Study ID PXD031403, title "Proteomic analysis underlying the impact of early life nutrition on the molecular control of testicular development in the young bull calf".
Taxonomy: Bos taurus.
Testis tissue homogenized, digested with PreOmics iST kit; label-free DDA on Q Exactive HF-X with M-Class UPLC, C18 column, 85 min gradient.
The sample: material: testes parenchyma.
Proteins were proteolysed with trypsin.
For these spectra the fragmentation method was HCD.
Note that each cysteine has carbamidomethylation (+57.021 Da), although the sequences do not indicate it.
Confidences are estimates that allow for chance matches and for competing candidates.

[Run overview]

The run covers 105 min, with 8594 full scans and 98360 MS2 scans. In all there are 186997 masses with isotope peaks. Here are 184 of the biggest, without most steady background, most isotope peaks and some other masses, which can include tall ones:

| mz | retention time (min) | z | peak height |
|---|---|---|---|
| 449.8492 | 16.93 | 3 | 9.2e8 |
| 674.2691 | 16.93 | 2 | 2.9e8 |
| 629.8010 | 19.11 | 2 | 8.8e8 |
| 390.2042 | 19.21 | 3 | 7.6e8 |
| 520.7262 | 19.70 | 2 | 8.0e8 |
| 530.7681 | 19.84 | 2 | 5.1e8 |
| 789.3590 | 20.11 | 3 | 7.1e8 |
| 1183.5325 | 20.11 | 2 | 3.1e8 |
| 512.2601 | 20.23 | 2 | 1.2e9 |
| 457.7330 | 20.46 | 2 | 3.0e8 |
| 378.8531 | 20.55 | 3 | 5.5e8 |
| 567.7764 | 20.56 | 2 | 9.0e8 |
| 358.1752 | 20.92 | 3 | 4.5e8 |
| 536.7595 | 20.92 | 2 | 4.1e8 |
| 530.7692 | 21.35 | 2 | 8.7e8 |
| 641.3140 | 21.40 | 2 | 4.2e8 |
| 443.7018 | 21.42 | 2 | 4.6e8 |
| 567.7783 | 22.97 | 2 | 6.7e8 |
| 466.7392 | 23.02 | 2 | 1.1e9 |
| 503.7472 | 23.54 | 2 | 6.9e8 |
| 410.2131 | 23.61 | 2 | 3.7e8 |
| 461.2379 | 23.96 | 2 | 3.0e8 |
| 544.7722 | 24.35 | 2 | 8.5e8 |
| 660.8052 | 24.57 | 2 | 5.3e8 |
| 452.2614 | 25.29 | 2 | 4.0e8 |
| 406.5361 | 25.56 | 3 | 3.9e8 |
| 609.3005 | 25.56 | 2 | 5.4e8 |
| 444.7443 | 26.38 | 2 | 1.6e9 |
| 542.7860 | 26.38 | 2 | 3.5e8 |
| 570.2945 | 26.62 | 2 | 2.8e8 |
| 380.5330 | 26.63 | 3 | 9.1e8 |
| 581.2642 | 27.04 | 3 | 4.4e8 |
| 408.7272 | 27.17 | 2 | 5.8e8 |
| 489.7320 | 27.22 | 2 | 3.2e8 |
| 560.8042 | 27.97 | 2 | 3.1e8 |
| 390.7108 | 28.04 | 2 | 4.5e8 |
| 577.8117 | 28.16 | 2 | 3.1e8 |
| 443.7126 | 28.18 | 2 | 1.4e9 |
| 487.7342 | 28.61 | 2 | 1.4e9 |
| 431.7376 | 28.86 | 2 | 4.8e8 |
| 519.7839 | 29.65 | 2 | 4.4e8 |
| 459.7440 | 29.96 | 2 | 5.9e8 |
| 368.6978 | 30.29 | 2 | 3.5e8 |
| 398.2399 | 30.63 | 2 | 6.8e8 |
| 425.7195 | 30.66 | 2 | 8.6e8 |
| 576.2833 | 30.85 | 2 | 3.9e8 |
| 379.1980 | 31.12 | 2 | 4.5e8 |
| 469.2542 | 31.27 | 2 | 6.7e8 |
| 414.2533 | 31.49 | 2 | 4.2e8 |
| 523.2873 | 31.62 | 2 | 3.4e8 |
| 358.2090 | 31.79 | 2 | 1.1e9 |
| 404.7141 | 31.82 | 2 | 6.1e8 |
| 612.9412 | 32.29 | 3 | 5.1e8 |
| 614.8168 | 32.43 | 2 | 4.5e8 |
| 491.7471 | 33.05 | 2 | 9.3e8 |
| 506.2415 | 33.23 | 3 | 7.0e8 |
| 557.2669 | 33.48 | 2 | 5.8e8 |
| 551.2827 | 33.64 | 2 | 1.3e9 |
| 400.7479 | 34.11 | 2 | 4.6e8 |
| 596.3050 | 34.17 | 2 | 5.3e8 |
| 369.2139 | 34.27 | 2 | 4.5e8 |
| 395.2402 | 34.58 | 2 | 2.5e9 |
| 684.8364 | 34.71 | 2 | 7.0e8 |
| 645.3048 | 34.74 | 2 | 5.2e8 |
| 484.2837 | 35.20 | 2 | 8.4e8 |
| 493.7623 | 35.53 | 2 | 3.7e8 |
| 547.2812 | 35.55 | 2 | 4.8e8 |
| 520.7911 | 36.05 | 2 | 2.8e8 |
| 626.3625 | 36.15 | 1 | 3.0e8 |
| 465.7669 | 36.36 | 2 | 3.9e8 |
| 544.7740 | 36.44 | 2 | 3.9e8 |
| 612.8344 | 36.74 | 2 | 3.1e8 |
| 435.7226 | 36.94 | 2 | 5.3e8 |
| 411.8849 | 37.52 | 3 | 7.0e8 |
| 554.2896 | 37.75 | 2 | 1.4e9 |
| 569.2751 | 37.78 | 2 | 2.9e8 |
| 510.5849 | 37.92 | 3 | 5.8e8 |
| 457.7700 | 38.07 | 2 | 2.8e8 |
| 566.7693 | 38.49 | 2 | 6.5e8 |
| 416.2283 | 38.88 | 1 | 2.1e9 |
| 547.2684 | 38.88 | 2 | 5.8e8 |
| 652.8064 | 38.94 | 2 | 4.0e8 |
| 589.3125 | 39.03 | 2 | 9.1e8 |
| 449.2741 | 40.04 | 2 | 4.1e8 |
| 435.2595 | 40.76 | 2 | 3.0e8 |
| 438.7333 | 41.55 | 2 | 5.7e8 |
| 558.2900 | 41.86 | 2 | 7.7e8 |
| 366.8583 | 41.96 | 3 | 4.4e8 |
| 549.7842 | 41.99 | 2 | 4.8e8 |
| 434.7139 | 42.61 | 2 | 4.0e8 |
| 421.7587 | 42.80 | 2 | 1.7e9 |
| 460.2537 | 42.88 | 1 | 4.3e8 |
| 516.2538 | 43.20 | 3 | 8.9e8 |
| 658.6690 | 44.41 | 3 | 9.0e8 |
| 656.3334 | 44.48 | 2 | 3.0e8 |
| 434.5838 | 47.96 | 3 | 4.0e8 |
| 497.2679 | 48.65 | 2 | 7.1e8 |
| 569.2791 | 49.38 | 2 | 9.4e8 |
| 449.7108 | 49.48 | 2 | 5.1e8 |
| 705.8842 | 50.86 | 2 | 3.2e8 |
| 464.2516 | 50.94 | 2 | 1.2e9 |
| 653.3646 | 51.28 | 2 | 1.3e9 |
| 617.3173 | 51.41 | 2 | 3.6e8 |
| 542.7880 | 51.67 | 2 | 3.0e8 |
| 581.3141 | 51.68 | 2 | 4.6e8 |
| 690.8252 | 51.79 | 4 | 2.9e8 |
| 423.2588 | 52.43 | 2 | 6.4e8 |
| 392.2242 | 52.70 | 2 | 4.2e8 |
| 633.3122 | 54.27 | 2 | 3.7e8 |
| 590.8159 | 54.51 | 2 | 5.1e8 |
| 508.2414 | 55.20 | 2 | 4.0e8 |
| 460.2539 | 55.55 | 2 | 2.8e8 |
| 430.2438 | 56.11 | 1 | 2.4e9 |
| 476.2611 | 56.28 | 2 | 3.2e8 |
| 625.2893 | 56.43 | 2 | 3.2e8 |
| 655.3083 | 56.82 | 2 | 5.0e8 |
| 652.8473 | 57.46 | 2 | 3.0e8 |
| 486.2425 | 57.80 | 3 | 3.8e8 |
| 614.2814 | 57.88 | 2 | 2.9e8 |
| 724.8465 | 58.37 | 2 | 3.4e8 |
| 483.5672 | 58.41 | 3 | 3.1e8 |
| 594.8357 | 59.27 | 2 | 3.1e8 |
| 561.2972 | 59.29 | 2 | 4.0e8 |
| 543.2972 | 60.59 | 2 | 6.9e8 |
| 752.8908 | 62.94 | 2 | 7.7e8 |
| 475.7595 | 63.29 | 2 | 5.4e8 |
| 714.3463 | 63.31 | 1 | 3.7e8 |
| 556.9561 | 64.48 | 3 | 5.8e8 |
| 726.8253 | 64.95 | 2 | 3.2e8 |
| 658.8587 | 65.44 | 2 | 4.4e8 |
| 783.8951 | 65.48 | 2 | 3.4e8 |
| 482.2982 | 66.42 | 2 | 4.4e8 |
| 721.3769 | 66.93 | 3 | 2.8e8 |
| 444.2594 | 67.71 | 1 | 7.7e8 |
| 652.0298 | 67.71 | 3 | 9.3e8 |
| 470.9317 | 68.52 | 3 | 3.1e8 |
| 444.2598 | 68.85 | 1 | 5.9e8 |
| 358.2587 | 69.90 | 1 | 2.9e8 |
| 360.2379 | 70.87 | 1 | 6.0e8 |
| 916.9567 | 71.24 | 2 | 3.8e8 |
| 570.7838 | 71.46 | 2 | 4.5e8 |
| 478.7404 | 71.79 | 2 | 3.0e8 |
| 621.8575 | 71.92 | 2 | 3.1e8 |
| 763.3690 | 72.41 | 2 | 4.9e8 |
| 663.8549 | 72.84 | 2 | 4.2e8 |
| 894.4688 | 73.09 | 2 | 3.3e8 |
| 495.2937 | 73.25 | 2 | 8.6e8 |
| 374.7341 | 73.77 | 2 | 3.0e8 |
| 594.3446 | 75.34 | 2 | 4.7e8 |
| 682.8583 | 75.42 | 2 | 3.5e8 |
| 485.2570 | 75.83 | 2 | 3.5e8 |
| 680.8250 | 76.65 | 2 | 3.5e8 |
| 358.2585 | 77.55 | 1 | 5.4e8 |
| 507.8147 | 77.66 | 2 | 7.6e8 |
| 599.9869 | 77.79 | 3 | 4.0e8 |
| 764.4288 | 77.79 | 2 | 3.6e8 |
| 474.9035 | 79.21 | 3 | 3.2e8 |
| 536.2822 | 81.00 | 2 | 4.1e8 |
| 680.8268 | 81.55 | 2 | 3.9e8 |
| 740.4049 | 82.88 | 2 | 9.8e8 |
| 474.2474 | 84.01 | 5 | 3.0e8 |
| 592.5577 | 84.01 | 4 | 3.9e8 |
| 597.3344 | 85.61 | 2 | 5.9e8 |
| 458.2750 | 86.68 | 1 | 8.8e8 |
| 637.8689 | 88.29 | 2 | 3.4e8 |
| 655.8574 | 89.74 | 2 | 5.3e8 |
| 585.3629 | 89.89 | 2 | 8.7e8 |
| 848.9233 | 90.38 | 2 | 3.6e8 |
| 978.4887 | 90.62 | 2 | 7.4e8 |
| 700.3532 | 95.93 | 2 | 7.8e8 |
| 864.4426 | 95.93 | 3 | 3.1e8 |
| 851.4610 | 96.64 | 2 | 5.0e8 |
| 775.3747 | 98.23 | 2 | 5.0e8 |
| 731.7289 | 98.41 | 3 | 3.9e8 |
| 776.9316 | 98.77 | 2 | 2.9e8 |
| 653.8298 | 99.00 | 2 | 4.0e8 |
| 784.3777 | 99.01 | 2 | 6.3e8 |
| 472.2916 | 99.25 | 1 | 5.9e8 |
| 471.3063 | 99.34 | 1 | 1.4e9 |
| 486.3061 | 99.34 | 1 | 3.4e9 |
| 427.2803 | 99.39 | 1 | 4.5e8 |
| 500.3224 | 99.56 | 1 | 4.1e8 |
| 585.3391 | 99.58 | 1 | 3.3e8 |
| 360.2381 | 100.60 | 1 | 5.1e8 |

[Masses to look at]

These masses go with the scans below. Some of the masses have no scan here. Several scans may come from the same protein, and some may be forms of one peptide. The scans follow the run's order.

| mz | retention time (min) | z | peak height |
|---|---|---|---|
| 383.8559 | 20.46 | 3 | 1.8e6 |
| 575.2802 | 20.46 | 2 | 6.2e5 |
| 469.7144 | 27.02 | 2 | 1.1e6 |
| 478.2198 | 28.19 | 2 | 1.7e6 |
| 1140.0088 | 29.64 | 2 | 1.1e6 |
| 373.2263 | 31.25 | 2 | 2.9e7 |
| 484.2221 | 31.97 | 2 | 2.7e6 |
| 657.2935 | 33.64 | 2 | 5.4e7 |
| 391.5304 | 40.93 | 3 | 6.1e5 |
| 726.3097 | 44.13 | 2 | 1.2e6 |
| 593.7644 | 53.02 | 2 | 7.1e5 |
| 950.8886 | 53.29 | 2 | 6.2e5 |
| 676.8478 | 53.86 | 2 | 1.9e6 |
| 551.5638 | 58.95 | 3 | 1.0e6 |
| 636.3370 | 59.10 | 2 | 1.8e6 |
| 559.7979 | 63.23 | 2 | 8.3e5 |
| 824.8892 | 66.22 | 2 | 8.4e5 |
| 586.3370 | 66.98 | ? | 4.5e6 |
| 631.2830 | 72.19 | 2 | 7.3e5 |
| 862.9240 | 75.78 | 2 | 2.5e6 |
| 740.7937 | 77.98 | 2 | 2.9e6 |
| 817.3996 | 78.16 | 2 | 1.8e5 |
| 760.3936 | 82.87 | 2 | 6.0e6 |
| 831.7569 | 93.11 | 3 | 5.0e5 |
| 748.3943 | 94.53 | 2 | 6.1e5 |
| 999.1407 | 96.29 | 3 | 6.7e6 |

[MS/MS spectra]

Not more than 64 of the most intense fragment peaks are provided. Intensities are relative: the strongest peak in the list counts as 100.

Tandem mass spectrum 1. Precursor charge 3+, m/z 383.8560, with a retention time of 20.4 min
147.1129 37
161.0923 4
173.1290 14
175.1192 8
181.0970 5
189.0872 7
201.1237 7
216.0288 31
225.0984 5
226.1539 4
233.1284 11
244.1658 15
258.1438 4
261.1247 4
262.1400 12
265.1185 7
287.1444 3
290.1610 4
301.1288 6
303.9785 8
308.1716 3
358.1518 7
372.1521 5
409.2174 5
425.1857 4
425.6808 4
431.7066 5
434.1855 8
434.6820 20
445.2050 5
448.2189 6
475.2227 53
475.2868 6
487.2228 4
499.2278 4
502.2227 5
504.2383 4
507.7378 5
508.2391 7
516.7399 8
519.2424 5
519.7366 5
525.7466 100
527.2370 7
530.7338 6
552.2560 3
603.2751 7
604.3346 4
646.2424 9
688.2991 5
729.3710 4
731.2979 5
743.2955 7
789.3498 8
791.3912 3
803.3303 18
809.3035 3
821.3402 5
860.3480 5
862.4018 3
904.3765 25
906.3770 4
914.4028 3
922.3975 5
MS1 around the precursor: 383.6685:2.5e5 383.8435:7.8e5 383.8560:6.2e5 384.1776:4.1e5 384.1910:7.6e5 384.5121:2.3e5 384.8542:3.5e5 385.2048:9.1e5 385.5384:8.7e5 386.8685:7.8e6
Interpretation: VTSEREWDK (prob. 99%)
Source protein: Squalene synthase (FDFT1, Q32KR6)
Peak assignments:
147.1129	y1
161.0923	internal TS-CO
173.1290	a2
189.0872	internal TS
201.1237	b2
262.1400	y2
431.7066	y6++
448.2189	y3
475.2227	y7++
502.2227	b8++
516.7399	y8-H2O++
525.7466	y8++
862.4018	y6

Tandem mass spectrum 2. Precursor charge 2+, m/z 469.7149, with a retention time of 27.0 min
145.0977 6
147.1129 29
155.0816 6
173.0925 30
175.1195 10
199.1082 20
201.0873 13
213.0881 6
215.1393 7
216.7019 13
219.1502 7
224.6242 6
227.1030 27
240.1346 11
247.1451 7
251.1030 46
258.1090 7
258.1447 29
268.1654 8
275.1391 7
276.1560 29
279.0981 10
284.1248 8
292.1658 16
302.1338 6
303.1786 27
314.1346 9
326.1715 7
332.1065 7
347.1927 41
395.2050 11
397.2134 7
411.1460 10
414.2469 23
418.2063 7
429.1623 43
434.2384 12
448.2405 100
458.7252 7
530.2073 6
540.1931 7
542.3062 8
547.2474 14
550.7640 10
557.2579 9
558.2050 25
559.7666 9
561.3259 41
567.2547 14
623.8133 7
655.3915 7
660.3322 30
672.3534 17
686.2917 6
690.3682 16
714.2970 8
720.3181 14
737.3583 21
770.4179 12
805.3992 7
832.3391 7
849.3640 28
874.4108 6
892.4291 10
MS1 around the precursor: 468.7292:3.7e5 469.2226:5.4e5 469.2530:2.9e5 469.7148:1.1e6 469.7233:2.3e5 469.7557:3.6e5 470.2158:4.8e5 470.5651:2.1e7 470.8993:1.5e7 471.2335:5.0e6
Interpretation: DYLEDQR (prob. 90%)
Source protein: Squalene synthase (FDFT1, Q32KR6)
Peak assignments:
175.1195	y1
251.1030	a2
279.0981	b2
303.1786	y2
418.2063	y3
547.2474	y4
660.3322	y5
Likely co-fragmented peptide: YKPESDELTAEK (3+, m/z 470.56): y1 147.1129, y2 276.1560, b2 292.1658, y3 347.1927, y4 448.2405, y5 561.3259, y6 690.3682, b6 720.3181, y7 805.3992, b7 849.3640, y8 892.4291

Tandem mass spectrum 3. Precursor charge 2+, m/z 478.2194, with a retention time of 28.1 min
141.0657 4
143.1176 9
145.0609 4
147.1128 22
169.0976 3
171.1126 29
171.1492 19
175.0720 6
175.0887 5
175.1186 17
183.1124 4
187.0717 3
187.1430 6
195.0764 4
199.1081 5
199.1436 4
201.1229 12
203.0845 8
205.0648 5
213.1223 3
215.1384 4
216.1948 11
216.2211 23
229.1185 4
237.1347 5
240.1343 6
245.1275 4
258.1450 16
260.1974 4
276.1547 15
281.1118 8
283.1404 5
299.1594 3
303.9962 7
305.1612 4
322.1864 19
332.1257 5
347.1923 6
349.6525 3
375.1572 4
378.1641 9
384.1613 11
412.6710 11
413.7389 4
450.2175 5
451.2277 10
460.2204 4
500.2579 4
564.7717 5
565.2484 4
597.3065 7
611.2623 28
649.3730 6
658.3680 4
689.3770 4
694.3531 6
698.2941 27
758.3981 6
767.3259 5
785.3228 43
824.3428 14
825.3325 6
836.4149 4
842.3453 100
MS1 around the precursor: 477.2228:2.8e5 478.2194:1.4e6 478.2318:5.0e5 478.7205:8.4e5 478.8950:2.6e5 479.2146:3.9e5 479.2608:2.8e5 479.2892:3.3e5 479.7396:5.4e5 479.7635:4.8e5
Interpretation: LGSSCEFR (prob. 99%)
Source protein: Double-stranded RNA-specific adenosine deaminase (ADAR, A0A3Q1LRE3)
Peak assignments:
143.1176	a2
145.0609	internal GS
171.1126	b2
175.0720	internal SS
175.1186	y1
240.1343	b3-H2O
258.1450	b3
305.1612	y2-NH3
322.1864	y2
349.6525	y5++
384.1613	y6-H2O++
412.6710	y7-H2O++
451.2277	y3
611.2623	y4
698.2941	y5
785.3228	y6
824.3428	y7-H2O
842.3453	y7

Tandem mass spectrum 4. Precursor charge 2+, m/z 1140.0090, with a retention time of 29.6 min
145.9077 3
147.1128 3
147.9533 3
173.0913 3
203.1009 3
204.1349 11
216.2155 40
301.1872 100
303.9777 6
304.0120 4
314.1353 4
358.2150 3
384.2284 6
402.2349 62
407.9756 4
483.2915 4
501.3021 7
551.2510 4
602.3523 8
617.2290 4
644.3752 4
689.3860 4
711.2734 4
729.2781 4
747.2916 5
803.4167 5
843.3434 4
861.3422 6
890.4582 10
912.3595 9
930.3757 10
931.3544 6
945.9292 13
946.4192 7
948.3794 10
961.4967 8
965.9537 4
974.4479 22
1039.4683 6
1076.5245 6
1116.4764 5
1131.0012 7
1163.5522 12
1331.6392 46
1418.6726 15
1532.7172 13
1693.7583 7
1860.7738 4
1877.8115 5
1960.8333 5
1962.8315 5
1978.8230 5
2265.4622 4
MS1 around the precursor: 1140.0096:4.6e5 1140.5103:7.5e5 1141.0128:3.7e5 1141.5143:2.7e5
Interpretation: TTEGPTCNSPASDASNSTVTPGK (prob. 99%)
Source protein: Double-stranded RNA-specific adenosine deaminase (ADAR, A0A3Q1LRE3)
Peak assignments:
147.1128	y1
203.1009	b2
204.1349	y2
301.1872	y3
314.1353	b3-H2O
384.2284	y4-H2O
402.2349	y4
483.2915	y5-H2O
501.3021	y5
602.3523	y6
689.3860	y7
729.2781	b7-H2O
747.2916	b7
803.4167	y8
843.3434	b8-H2O
861.3422	b8
890.4582	y9
930.3757	b9-H2O
931.3544	b9-NH3
945.9292	y19++
948.3794	b9
961.4967	y10
974.4479	y20++
1076.5245	y11
1116.4764	b11
1131.0012	p-H2O++
1163.5522	y12
1331.6392	y14
1418.6726	y15
1532.7172	y16
1860.7738	b19-NH3
1877.8115	b19
1960.8333	b20-H2O
1978.8230	b20

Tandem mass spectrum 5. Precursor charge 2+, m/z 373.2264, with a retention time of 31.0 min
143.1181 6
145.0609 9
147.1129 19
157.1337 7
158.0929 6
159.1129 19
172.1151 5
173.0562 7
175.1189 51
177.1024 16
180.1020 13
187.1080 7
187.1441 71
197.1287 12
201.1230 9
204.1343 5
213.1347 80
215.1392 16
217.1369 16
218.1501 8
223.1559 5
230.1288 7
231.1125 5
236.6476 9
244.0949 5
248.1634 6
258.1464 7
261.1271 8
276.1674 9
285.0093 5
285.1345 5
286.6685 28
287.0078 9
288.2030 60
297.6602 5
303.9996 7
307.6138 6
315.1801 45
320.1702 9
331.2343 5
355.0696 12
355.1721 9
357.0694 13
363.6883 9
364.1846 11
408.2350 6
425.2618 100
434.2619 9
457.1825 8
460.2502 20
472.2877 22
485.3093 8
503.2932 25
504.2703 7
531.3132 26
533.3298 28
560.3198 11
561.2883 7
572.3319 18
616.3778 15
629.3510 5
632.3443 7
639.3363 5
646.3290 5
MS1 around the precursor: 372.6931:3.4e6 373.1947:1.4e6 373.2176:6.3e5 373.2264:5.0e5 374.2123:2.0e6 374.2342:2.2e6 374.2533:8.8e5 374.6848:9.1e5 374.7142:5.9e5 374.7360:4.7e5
Interpretation: no reliable match

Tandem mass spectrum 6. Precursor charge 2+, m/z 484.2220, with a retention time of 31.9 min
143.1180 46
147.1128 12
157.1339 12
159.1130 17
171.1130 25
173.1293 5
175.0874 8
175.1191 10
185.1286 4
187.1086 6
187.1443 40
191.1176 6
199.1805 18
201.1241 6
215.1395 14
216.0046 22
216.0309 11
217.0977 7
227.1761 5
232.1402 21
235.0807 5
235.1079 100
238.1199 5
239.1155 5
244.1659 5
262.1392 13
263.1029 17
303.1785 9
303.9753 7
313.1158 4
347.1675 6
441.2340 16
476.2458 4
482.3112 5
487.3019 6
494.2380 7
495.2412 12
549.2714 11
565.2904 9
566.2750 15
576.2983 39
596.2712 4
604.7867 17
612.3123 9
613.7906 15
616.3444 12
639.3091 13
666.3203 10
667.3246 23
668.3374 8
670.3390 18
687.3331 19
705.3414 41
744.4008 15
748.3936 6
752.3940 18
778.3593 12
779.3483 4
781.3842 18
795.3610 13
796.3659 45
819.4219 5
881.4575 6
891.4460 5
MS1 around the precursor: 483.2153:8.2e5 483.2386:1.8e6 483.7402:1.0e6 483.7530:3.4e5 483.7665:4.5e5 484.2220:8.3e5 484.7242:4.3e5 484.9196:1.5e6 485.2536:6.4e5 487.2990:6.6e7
Interpretation: DFEGSGLDK (prob. 99%)
Source protein: Tubulin-specific chaperone C (TBCC, Q3SZE9)
Peak assignments:
147.1128	y1
235.1079	a2
262.1392	y2
263.1029	b2
576.2983	y6
687.3331	y7-H2O
705.3414	y7
Likely co-fragmented peptide: LLESEHQELQAR (3+, m/z 484.92): y1 175.1191, b2 227.1761, y4 487.3019, y5 616.3444, y6 744.4008, y7 881.4575

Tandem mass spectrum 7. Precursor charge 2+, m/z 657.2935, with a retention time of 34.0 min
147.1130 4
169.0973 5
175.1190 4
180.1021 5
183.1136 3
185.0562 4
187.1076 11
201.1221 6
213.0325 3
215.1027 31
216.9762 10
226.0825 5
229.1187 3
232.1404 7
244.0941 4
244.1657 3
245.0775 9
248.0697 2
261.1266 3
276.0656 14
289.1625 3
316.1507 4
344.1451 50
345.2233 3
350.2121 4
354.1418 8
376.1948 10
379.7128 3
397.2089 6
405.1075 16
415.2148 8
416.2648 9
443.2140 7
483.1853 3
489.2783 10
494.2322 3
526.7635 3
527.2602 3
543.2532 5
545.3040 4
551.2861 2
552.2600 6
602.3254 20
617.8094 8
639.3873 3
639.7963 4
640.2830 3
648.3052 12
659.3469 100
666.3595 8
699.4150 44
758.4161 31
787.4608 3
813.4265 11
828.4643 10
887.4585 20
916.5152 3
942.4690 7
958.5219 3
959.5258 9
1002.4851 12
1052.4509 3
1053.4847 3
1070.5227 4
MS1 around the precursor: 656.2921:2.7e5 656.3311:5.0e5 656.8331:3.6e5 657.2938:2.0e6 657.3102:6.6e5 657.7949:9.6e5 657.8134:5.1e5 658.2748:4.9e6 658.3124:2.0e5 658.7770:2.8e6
Interpretation: no peptide assigned

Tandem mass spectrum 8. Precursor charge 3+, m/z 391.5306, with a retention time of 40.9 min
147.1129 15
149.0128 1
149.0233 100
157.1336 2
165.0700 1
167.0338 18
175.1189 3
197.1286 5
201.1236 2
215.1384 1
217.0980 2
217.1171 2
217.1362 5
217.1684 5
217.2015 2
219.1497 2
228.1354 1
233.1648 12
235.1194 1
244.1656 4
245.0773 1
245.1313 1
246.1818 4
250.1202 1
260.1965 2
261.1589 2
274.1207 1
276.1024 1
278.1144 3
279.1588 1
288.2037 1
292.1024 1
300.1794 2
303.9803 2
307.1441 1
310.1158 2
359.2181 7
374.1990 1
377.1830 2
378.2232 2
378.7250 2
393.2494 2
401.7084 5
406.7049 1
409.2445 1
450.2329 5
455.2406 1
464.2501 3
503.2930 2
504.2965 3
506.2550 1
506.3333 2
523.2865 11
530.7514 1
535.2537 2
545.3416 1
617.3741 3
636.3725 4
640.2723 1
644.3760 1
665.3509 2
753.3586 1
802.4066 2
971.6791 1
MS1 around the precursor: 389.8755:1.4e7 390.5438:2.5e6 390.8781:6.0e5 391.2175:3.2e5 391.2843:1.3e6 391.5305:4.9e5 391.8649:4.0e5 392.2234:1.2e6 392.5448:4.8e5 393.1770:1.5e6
Interpretation: LCPHEEFLK (prob. 90%)
Source protein: Caspase-4 (CASP4, Q5E9C1)
Peak assignments:
147.1129	y1
260.1965	y2
274.1207	b2
401.7084	y6++
450.2329	y7++
665.3509	y5
802.4066	y6

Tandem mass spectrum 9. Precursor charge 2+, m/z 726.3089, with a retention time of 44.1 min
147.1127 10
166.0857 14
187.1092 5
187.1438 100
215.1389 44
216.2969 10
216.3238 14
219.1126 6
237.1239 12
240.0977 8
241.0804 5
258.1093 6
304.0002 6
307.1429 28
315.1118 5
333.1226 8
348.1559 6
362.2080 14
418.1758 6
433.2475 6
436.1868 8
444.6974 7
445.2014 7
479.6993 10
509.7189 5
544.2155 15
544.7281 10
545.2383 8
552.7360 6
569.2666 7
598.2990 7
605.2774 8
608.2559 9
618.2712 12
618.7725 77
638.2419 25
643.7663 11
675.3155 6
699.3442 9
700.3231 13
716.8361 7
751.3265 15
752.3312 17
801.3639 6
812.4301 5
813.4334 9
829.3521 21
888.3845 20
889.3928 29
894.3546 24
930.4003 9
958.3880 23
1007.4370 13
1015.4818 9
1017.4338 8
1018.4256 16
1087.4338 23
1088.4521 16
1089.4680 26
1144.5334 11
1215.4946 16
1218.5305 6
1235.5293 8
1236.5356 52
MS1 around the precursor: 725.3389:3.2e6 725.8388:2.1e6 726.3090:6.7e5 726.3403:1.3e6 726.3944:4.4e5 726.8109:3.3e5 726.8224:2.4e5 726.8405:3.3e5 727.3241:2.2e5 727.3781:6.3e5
Interpretation: RPAEDMEEEQAF (prob. 99%)
Source protein: Heterogeneous nuclear ribonucleoprotein K (HNRNPK, Q3T0D0)
Peak assignments:
166.0857	y1
219.1126	y2-H2O
237.1239	y2
348.1559	y3-NH3
479.6993	b8++
544.2155	b9++
569.2666	b5
608.2559	b10++
643.7663	b11++
829.3521	b7
930.4003	a8
958.3880	b8
1087.4338	b9
1215.4946	b10

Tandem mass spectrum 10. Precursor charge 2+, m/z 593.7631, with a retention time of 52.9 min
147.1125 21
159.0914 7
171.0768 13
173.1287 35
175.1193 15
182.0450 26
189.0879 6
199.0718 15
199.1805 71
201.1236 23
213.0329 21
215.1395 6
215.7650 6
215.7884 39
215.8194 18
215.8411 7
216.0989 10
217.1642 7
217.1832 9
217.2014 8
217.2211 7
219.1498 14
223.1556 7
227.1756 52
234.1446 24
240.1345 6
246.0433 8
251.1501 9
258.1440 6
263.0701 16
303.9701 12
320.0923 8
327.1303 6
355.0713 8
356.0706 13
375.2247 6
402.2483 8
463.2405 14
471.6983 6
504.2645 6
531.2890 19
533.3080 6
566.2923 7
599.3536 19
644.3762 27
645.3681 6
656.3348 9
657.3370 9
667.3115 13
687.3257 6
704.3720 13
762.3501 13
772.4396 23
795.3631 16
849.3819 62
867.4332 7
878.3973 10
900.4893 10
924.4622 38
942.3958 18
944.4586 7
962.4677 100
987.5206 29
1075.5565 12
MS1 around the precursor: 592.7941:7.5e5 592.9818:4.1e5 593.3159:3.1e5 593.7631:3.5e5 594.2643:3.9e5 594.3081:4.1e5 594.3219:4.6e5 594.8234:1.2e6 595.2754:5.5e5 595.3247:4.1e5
Interpretation: DM[+15.9949]GYGNWISK (prob. 85%); else something unlisted (prob. 15%)
Source protein: Double-stranded RNA-specific adenosine deaminase (ADAR, A0A3Q1LRE3)
Peak assignments:
147.1125	y1
159.0914	Imm-W
199.0718	b2-CH4SO
234.1446	y2
263.0701	b2
320.0923	b3
533.3080	y4
704.3720	y6
867.4332	y7
924.4622	y8

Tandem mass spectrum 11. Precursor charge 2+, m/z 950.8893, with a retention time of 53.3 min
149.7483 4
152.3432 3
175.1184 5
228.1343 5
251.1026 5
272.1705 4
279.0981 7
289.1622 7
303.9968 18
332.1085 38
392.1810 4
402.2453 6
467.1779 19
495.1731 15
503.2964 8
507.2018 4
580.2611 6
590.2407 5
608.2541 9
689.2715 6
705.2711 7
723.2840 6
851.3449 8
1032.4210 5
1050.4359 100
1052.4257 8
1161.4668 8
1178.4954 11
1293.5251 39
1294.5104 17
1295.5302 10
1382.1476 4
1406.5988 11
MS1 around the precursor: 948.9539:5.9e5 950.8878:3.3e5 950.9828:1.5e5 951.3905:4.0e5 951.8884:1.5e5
Interpretation: no peptide assigned

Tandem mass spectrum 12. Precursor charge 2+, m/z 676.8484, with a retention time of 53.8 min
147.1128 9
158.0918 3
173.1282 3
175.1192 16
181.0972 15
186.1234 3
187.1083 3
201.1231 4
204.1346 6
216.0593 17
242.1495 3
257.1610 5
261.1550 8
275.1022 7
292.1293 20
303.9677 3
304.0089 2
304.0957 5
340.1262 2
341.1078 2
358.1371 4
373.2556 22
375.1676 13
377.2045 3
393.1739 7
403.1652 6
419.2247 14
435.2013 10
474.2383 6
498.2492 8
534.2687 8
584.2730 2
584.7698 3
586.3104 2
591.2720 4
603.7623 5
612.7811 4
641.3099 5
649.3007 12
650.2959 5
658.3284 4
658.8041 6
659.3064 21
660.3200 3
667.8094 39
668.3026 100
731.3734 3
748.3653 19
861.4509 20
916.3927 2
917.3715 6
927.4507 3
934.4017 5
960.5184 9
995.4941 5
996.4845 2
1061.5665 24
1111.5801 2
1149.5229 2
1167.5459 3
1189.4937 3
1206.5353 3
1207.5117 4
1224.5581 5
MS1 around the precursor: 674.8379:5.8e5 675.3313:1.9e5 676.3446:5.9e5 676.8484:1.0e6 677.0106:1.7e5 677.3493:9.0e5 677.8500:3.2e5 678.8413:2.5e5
Interpretation: YQTVIVDVCQK (prob. 99%)
Source protein: Squalene synthase (FDFT1, Q32KR6)
Peak assignments:
147.1128	y1
257.1610	y2-H2O
275.1022	b2-NH3
292.1293	b2
375.1676	b3-H2O
393.1739	b3
435.2013	y3
474.2383	b4-H2O
534.2687	y4
586.3104	y10-H2O++
649.3007	y5
748.3653	y6
861.4509	y7
960.5184	y8
1061.5665	y9

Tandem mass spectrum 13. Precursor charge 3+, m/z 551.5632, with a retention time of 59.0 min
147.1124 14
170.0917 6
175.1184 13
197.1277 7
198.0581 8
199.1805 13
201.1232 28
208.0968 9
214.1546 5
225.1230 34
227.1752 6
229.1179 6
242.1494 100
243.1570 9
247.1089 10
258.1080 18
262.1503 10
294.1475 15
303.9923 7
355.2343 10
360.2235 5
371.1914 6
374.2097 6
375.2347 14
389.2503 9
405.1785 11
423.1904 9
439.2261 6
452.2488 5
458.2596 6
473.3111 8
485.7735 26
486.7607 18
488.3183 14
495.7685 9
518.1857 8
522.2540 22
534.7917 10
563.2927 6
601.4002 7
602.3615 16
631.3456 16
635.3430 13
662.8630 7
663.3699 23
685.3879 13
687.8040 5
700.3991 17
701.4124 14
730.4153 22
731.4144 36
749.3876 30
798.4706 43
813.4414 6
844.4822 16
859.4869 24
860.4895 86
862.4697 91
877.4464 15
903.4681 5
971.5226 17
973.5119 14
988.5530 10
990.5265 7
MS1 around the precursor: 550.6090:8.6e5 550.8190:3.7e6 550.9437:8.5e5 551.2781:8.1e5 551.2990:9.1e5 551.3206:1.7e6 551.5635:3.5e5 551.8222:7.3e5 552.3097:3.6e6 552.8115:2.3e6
Interpretation: MM[+15.9949]GSEFDFEEMKR (prob. 55%); else M[+15.9949]MGSEFDFEEMKR (prob. 35%)
Same sequence; the site is what is uncertain.
Source protein: Rab GDP dissociation inhibitor beta (GDI2, P50397)
Peak assignments, assuming the first:
175.1184	y1
563.2927	y4
687.8040	y11++
Likely co-fragmented peptide: IQEELVTLR (2+, m/z 550.82): b2 242.1494, b3 371.1914, y3 389.2503, y4 488.3183, y5 601.4002, y7 859.4869

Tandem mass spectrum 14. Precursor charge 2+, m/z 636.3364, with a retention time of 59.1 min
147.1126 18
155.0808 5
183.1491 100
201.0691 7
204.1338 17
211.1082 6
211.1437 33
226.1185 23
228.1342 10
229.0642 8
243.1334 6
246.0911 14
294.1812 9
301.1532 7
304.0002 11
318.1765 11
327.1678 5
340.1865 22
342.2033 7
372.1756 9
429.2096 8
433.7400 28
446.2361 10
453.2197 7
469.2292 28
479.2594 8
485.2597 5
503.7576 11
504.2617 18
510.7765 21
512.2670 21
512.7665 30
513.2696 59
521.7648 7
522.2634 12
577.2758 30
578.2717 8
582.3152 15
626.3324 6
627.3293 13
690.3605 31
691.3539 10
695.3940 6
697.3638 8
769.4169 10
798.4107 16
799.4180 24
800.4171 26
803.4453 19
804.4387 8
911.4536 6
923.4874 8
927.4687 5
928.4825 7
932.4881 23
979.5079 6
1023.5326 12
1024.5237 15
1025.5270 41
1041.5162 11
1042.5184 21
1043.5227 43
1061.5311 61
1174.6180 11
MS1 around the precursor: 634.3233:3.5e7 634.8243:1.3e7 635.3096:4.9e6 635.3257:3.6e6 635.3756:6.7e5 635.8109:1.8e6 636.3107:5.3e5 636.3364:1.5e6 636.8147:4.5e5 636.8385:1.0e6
Interpretation: PIEEIIMQNGK (prob. 99%)
Source protein: Rab GDP dissociation inhibitor beta (GDI2, P50397)
Peak assignments:
147.1126	y1
183.1491	a2
204.1338	y2
211.1437	b2
243.1334	internal IE
301.1532	y3-NH3
318.1765	y3
340.1865	b3
372.1756	internal IEE
429.2096	y4-NH3
446.2361	y4
469.2292	b4
485.2597	internal IEEI
522.2634	y9-H2O++
577.2758	y5
582.3152	b5
627.3293	p-H2O++
690.3605	y6
695.3940	b6
803.4453	y7
932.4881	y8
1043.5227	y9-H2O
1061.5311	y9
1174.6180	y10

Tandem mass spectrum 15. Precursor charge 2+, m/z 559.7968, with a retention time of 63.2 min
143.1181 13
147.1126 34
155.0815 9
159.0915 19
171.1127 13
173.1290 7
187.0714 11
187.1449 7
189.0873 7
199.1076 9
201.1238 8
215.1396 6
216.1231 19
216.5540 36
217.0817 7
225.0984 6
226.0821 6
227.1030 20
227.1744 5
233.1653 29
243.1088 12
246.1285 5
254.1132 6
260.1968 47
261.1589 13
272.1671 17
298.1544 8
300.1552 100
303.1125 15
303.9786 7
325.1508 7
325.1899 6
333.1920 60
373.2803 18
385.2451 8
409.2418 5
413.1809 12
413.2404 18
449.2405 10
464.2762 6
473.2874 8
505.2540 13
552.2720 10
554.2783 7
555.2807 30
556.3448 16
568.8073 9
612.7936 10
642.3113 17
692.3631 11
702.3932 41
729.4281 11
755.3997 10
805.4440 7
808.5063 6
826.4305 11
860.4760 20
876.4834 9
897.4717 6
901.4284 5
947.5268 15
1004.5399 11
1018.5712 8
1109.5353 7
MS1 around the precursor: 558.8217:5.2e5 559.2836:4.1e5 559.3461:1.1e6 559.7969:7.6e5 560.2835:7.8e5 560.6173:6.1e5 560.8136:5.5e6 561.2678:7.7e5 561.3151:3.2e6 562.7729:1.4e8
Interpretation: NGAALDILGM[+15.9949]K (prob. 90%)
Source protein: Caspase-4 (CASP4, Q5E9C1) (or a close relative)
Peak assignments:
147.1126	y1
225.0984	b3-H2O
226.0821	b3-NH3
243.1088	b3
692.3631	y6
805.4440	y7
876.4834	y8
947.5268	y9
1004.5399	y10

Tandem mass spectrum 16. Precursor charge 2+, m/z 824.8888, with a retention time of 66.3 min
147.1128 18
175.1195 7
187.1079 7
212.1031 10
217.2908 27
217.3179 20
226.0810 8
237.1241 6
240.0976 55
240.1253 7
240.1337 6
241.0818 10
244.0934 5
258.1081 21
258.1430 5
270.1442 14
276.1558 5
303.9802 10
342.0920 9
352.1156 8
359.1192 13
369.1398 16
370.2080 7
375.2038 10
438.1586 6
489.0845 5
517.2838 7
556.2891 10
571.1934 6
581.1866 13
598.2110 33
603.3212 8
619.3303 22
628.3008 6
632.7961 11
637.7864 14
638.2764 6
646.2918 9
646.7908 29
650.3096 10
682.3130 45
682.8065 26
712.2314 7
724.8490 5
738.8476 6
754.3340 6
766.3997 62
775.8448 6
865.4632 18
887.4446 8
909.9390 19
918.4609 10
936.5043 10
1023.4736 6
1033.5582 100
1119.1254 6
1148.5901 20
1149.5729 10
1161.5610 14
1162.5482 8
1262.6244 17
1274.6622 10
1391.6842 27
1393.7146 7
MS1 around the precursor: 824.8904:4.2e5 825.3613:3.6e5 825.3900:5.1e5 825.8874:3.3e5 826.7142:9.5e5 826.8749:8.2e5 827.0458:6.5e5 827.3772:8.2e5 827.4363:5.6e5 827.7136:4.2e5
Interpretation: EQENDPAVFTELEK (prob. 99%)
Source protein: Sentrin-specific protease 7 (SENP7, A7MBJ2)
Peak assignments:
147.1128	y1
226.0810	internal EN-H2O
240.0976	b2-H2O
241.0818	b2-NH3
244.0934	internal EN
258.1081	b2
258.1430	y2-H2O
276.1558	y2
359.1192	internal END
369.1398	b3-H2O
517.2838	y9++
598.2110	b5-H2O
619.3303	y5
766.3997	y6
865.4632	y7
936.5043	y8
1033.5582	y9
1148.5901	y10
1262.6244	y11
1391.6842	y12

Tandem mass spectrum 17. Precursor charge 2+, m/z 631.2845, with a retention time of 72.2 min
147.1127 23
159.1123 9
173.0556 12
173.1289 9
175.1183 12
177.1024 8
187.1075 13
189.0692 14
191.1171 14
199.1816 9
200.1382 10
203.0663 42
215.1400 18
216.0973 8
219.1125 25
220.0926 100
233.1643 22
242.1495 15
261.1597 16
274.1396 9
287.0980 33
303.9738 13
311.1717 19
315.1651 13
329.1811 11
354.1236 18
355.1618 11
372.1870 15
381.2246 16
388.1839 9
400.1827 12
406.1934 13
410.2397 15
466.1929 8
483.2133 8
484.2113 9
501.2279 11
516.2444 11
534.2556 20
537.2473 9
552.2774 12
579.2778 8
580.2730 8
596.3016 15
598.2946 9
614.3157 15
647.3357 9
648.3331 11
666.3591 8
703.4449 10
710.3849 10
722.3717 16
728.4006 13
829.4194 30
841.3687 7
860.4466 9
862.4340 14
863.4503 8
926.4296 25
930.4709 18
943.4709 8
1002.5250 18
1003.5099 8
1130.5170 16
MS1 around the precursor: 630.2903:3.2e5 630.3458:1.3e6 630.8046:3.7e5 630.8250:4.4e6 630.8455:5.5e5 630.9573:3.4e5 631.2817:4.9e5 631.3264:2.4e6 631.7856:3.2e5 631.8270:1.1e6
Interpretation: MGFGM[+15.9949]AEFLDK (prob. 90%)
Source protein: Squalene synthase (FDFT1, Q32KR6)
Peak assignments:
147.1127	y1
189.0692	b2
537.2473	y9++
722.3717	y6
862.4340	y8-CH4SO
926.4296	y8
1130.5170	y10

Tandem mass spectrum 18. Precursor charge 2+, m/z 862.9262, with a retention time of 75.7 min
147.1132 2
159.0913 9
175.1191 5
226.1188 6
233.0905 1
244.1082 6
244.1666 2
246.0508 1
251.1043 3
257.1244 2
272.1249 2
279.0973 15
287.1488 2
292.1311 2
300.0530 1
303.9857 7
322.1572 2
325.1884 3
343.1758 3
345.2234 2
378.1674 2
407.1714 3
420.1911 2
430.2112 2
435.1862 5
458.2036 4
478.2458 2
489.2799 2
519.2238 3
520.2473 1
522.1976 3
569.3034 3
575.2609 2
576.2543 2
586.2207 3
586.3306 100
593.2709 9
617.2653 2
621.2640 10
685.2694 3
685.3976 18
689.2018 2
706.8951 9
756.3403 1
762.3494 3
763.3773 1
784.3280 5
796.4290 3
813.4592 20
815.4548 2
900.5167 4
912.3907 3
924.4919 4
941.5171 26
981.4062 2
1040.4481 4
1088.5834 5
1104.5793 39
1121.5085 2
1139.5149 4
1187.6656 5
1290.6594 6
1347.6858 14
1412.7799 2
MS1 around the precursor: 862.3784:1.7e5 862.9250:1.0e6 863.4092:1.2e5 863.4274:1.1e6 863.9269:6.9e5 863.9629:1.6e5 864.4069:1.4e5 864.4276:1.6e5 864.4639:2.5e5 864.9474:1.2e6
Interpretation: YGVDWYQQVPGSGLR (prob. 99%)
Source protein: Ig lamda chain variable region (A0A6B9SDW4)
Peak assignments:
159.0913	Imm-W
175.1191	y1
257.1244	internal QQ
272.1249	internal GVD
292.1311	internal YQ
325.1884	internal QVP
345.2234	y3
420.1911	internal YQQ
435.1862	b4
458.2036	internal GVDW
489.2799	y5
569.3034	y6-NH3
586.3306	y6
593.2709	a5
621.2640	b5
685.3976	y7
756.3403	a6
784.3280	b6
796.4290	y8-NH3
813.4592	y8
912.3907	b7
924.4919	y9-NH3
941.5171	y9
1040.4481	b8
1104.5793	y10
1121.5085	b9-H2O
1139.5149	b9
1290.6594	y11

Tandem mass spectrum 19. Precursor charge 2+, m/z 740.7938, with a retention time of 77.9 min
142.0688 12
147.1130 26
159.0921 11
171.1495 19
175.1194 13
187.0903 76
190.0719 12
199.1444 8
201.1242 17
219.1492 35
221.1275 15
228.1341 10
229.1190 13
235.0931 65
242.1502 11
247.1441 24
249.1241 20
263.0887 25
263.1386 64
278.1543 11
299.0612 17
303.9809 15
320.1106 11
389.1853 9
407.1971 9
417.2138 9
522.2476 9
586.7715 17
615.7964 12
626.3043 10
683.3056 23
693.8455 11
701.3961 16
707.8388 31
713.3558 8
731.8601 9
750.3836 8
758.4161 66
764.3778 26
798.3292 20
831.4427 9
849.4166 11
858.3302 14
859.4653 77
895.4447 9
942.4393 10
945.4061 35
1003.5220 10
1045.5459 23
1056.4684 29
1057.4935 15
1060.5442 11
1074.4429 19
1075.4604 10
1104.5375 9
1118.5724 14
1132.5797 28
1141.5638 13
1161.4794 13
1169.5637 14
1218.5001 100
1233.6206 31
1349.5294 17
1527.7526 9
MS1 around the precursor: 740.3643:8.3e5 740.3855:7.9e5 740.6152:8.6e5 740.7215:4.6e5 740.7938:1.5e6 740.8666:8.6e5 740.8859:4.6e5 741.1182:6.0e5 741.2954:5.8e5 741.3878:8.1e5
Interpretation: MMGSEFDFEEMK (prob. 99%)
Source protein: Rab GDP dissociation inhibitor beta (GDI2, P50397)
Peak assignments:
147.1130	y1
235.0931	a2
263.0887	b2
278.1543	y2
320.1106	b3
389.1853	y3-H2O
407.1971	y3
683.3056	y5
798.3292	y6
945.4061	y7
1074.4429	y8
1161.4794	y9
1218.5001	y10
1349.5294	y11

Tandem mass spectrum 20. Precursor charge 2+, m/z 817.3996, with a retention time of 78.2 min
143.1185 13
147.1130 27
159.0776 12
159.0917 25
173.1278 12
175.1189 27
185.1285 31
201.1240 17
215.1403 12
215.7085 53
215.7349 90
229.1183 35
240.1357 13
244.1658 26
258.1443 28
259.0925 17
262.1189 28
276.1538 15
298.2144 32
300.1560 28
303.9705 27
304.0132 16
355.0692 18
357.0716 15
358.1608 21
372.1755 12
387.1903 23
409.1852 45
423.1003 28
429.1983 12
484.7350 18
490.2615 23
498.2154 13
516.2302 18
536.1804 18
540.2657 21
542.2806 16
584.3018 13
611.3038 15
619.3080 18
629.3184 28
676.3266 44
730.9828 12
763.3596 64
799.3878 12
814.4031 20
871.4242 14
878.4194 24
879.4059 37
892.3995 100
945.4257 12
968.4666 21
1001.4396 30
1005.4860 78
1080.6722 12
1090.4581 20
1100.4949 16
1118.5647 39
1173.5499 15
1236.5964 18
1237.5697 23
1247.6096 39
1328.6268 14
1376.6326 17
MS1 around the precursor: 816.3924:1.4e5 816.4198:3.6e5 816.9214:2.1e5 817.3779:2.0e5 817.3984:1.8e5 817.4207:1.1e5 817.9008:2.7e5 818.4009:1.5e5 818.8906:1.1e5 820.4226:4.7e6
Interpretation: SAVEELLESGESVER (prob. 99%)
Source protein: Tubulin-specific chaperone C (TBCC, Q3SZE9)
Peak assignments:
159.0776	b2
175.1189	y1
240.1357	b3-H2O
258.1443	b3
300.1560	internal AVE
358.1608	internal VEE
372.1755	internal EEL
387.1903	b4
429.1983	internal AVEE
490.2615	y4
498.2154	b5-H2O
516.2302	b5
611.3038	b6-H2O
619.3080	y5
629.3184	b6
676.3266	y6
763.3596	y7
892.3995	y8
1005.4860	y9
1118.5647	y10
1247.6096	y11

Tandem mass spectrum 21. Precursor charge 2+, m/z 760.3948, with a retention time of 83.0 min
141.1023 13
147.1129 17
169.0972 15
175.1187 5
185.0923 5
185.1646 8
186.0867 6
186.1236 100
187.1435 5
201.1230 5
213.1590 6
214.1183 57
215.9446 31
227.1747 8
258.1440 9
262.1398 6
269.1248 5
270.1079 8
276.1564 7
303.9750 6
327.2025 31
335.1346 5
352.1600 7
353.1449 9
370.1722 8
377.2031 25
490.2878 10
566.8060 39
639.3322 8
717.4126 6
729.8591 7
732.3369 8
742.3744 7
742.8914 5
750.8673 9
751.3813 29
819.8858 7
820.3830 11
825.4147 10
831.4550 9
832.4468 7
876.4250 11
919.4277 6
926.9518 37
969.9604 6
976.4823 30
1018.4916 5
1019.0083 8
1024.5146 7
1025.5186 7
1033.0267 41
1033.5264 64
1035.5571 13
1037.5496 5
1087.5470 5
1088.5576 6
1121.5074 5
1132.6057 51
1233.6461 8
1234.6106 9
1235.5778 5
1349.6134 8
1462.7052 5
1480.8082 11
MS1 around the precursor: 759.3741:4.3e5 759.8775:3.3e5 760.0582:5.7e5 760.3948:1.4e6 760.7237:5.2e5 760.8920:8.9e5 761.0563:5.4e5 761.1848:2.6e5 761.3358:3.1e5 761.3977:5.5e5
Interpretation: QGTTPPIWYLTDK (prob. 99%)
Source protein: Double-stranded RNA-specific adenosine deaminase (ADAR, A0A3Q1LRE3)
Peak assignments:
147.1129	y1
186.0867	b2
262.1398	y2
269.1248	b3-H2O
270.1079	b3-NH3
370.1722	b4-H2O
566.8060	y9++
639.3322	y5
751.3813	p-H2O++
825.4147	y6
1035.5571	y8
1132.6057	y9
1233.6461	y10
Likely co-fragmented peptide: NVLVTLYERDEDNNLLTEK (3+, m/z 760.06): b2 214.1183, y2 276.1564, b3 327.2025, y3 377.2031, y4 490.2878, y6 717.4126, y7 831.4550

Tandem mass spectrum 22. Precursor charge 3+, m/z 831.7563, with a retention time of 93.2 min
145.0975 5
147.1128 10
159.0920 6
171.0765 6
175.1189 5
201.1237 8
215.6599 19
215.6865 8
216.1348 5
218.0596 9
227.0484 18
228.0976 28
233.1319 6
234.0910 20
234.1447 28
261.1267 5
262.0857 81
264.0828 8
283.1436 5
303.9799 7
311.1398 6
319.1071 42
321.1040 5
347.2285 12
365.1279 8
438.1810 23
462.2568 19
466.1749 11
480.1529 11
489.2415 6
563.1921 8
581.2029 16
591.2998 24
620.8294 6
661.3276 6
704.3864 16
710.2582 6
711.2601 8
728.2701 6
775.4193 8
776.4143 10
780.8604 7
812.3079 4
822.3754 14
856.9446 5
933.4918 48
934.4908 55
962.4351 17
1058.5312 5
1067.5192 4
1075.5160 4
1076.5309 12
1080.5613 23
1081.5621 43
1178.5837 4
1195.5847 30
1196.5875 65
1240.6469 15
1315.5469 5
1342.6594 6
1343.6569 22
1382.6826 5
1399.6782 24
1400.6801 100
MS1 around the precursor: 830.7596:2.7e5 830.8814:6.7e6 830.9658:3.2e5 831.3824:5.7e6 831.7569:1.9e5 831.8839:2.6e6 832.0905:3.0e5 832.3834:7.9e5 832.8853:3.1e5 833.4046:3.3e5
Interpretation: M[+15.9949]LDLYSQISSVPIGYNHPALMK (prob. 60%); else something unlisted (prob. 40%)
Source protein: 4-aminobutyrate aminotransferase, mitochondrial (ABAT, F1MFB7), if the peptide is right
Peak assignments:
147.1128	y1
233.1319	a2
261.1267	b2
489.2415	b4
620.8294	y11++
1067.5192	b9
1240.6469	y11
Likely co-fragmented peptide: TCGFDFTGAIEDISK (2+, m/z 830.88): y2 234.1447, b2 262.0857, b3 319.1071, y3 347.2285, y4 462.2568, b4 466.1749, b5 581.2029, y5 591.2998, y6 704.3864, b6 728.2701, y7 775.4193, y9 933.4918, y10 1080.5613, y11 1195.5847, y12 1342.6594, y13 1399.6782

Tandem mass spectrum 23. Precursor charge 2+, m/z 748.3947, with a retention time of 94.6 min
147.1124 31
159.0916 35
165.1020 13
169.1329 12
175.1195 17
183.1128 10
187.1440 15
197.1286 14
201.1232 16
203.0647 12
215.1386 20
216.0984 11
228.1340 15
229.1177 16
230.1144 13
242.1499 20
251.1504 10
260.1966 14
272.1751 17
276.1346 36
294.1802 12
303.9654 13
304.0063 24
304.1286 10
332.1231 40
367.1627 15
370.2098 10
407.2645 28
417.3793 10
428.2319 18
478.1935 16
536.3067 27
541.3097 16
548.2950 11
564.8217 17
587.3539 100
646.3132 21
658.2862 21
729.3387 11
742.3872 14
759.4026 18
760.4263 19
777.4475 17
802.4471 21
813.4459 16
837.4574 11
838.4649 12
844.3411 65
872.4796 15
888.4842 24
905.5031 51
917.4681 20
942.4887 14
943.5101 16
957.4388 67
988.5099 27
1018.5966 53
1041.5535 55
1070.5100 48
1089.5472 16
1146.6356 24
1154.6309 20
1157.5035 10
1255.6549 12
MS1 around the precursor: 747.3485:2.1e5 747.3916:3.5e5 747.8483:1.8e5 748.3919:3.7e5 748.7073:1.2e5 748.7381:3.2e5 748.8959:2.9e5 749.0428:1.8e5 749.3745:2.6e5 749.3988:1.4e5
Interpretation: DSFQLQQIEFLK (prob. 99%)
Source protein: Double-stranded RNA-specific adenosine deaminase (ADAR, A0A3Q1LRE3)
Peak assignments:
147.1124	y1
203.0647	b2
260.1966	y2
332.1231	b3-H2O
370.2098	internal QLQ
407.2645	y3
478.1935	b4
536.3067	y4
564.8217	y9-H2O++
760.4263	y6-NH3
777.4475	y6
888.4842	y7-NH3
905.5031	y7
1018.5966	y8
1146.6356	y9
Likely co-fragmented peptide: VSLERLDLDLTADSQPPVFK (3+, m/z 748.40): y2 294.1802, y5 587.3539, y7 802.4471, b7 813.4459, y8 917.4681, y9 988.5099, b9 1041.5535, b10 1154.6309

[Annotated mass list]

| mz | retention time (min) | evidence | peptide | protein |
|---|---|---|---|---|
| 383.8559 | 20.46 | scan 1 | VTSEREWDK | FDFT1 |
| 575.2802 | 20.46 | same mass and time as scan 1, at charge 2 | VTSEREWDK | FDFT1 |
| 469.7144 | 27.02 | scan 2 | DYLEDQR | FDFT1 |
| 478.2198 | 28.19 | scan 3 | LGSSCEFR | ADAR |
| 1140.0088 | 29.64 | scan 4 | TTEGPTCNSPASDASNSTVTPGK | ADAR |
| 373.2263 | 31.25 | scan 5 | no label | - |
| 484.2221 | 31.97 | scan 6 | DFEGSGLDK | TBCC |
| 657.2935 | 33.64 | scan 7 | no label | - |
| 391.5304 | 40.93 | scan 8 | LCPHEEFLK | CASP4 |
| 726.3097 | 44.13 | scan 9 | RPAEDMEEEQAF | HNRNPK |
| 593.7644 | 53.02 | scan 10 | DM[+15.9949]GYGNWISK | ADAR |
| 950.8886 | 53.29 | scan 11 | no label | - |
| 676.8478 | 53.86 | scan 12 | YQTVIVDVCQK | FDFT1 |
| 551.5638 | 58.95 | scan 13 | MM[+15.9949]GSEFDFEEMKR (site uncertain) | GDI2 |
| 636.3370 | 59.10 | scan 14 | PIEEIIMQNGK | GDI2 |
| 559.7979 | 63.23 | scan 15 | NGAALDILGM[+15.9949]K | CASP4 (or a close relative) |
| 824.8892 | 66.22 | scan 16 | EQENDPAVFTELEK | SENP7 |
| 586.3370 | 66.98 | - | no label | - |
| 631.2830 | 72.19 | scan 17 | MGFGM[+15.9949]AEFLDK | FDFT1 |
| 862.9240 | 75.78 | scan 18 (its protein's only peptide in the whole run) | YGVDWYQQVPGSGLR | Ig lamda chain variable region (A0A6B9SDW4) (rests on one peptide) |
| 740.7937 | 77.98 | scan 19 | MMGSEFDFEEMK | GDI2 |
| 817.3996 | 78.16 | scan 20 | SAVEELLESGESVER | TBCC |
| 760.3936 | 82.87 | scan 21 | QGTTPPIWYLTDK | ADAR |
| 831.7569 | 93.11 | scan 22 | M[+15.9949]LDLYSQISSVPIGYNHPALMK (uncertain) | ABAT, if the peptide is right |
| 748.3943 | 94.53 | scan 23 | DSFQLQQIEFLK | ADAR |
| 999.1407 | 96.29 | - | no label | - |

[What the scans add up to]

- Scans 1, 2, 12 and 17: 4 peptides of Squalene synthase (FDFT1, Q32KR6). These scans cover residues 139-160, 162-170 and 219-225 of its 417 residues.
- Scans 3, 4, 10, 21 and 23: 5 peptides of Double-stranded RNA-specific adenosine deaminase (ADAR, A0A3Q1LRE3). These scans cover residues 37-48, 265-277, 306-328, 546-553 and 1099-1108 of its 1120 residues.
- Scans 6 and 20: 2 peptides of Tubulin-specific chaperone C (TBCC, Q3SZE9). These scans cover residues 69-83 and 301-309 of its 345 residues.
- Scans 8 and 15: 2 peptides of Caspase-4 (CASP4, Q5E9C1). These scans cover residues 108-116 and 153-163 of its 377 residues. 1 of the peptides could also come from a close relative.
- Scans 13, 14 and 19: 3 peptides of Rab GDP dissociation inhibitor beta (GDI2, P50397). These scans cover residues 254-264 and 424-436 of its 445 residues.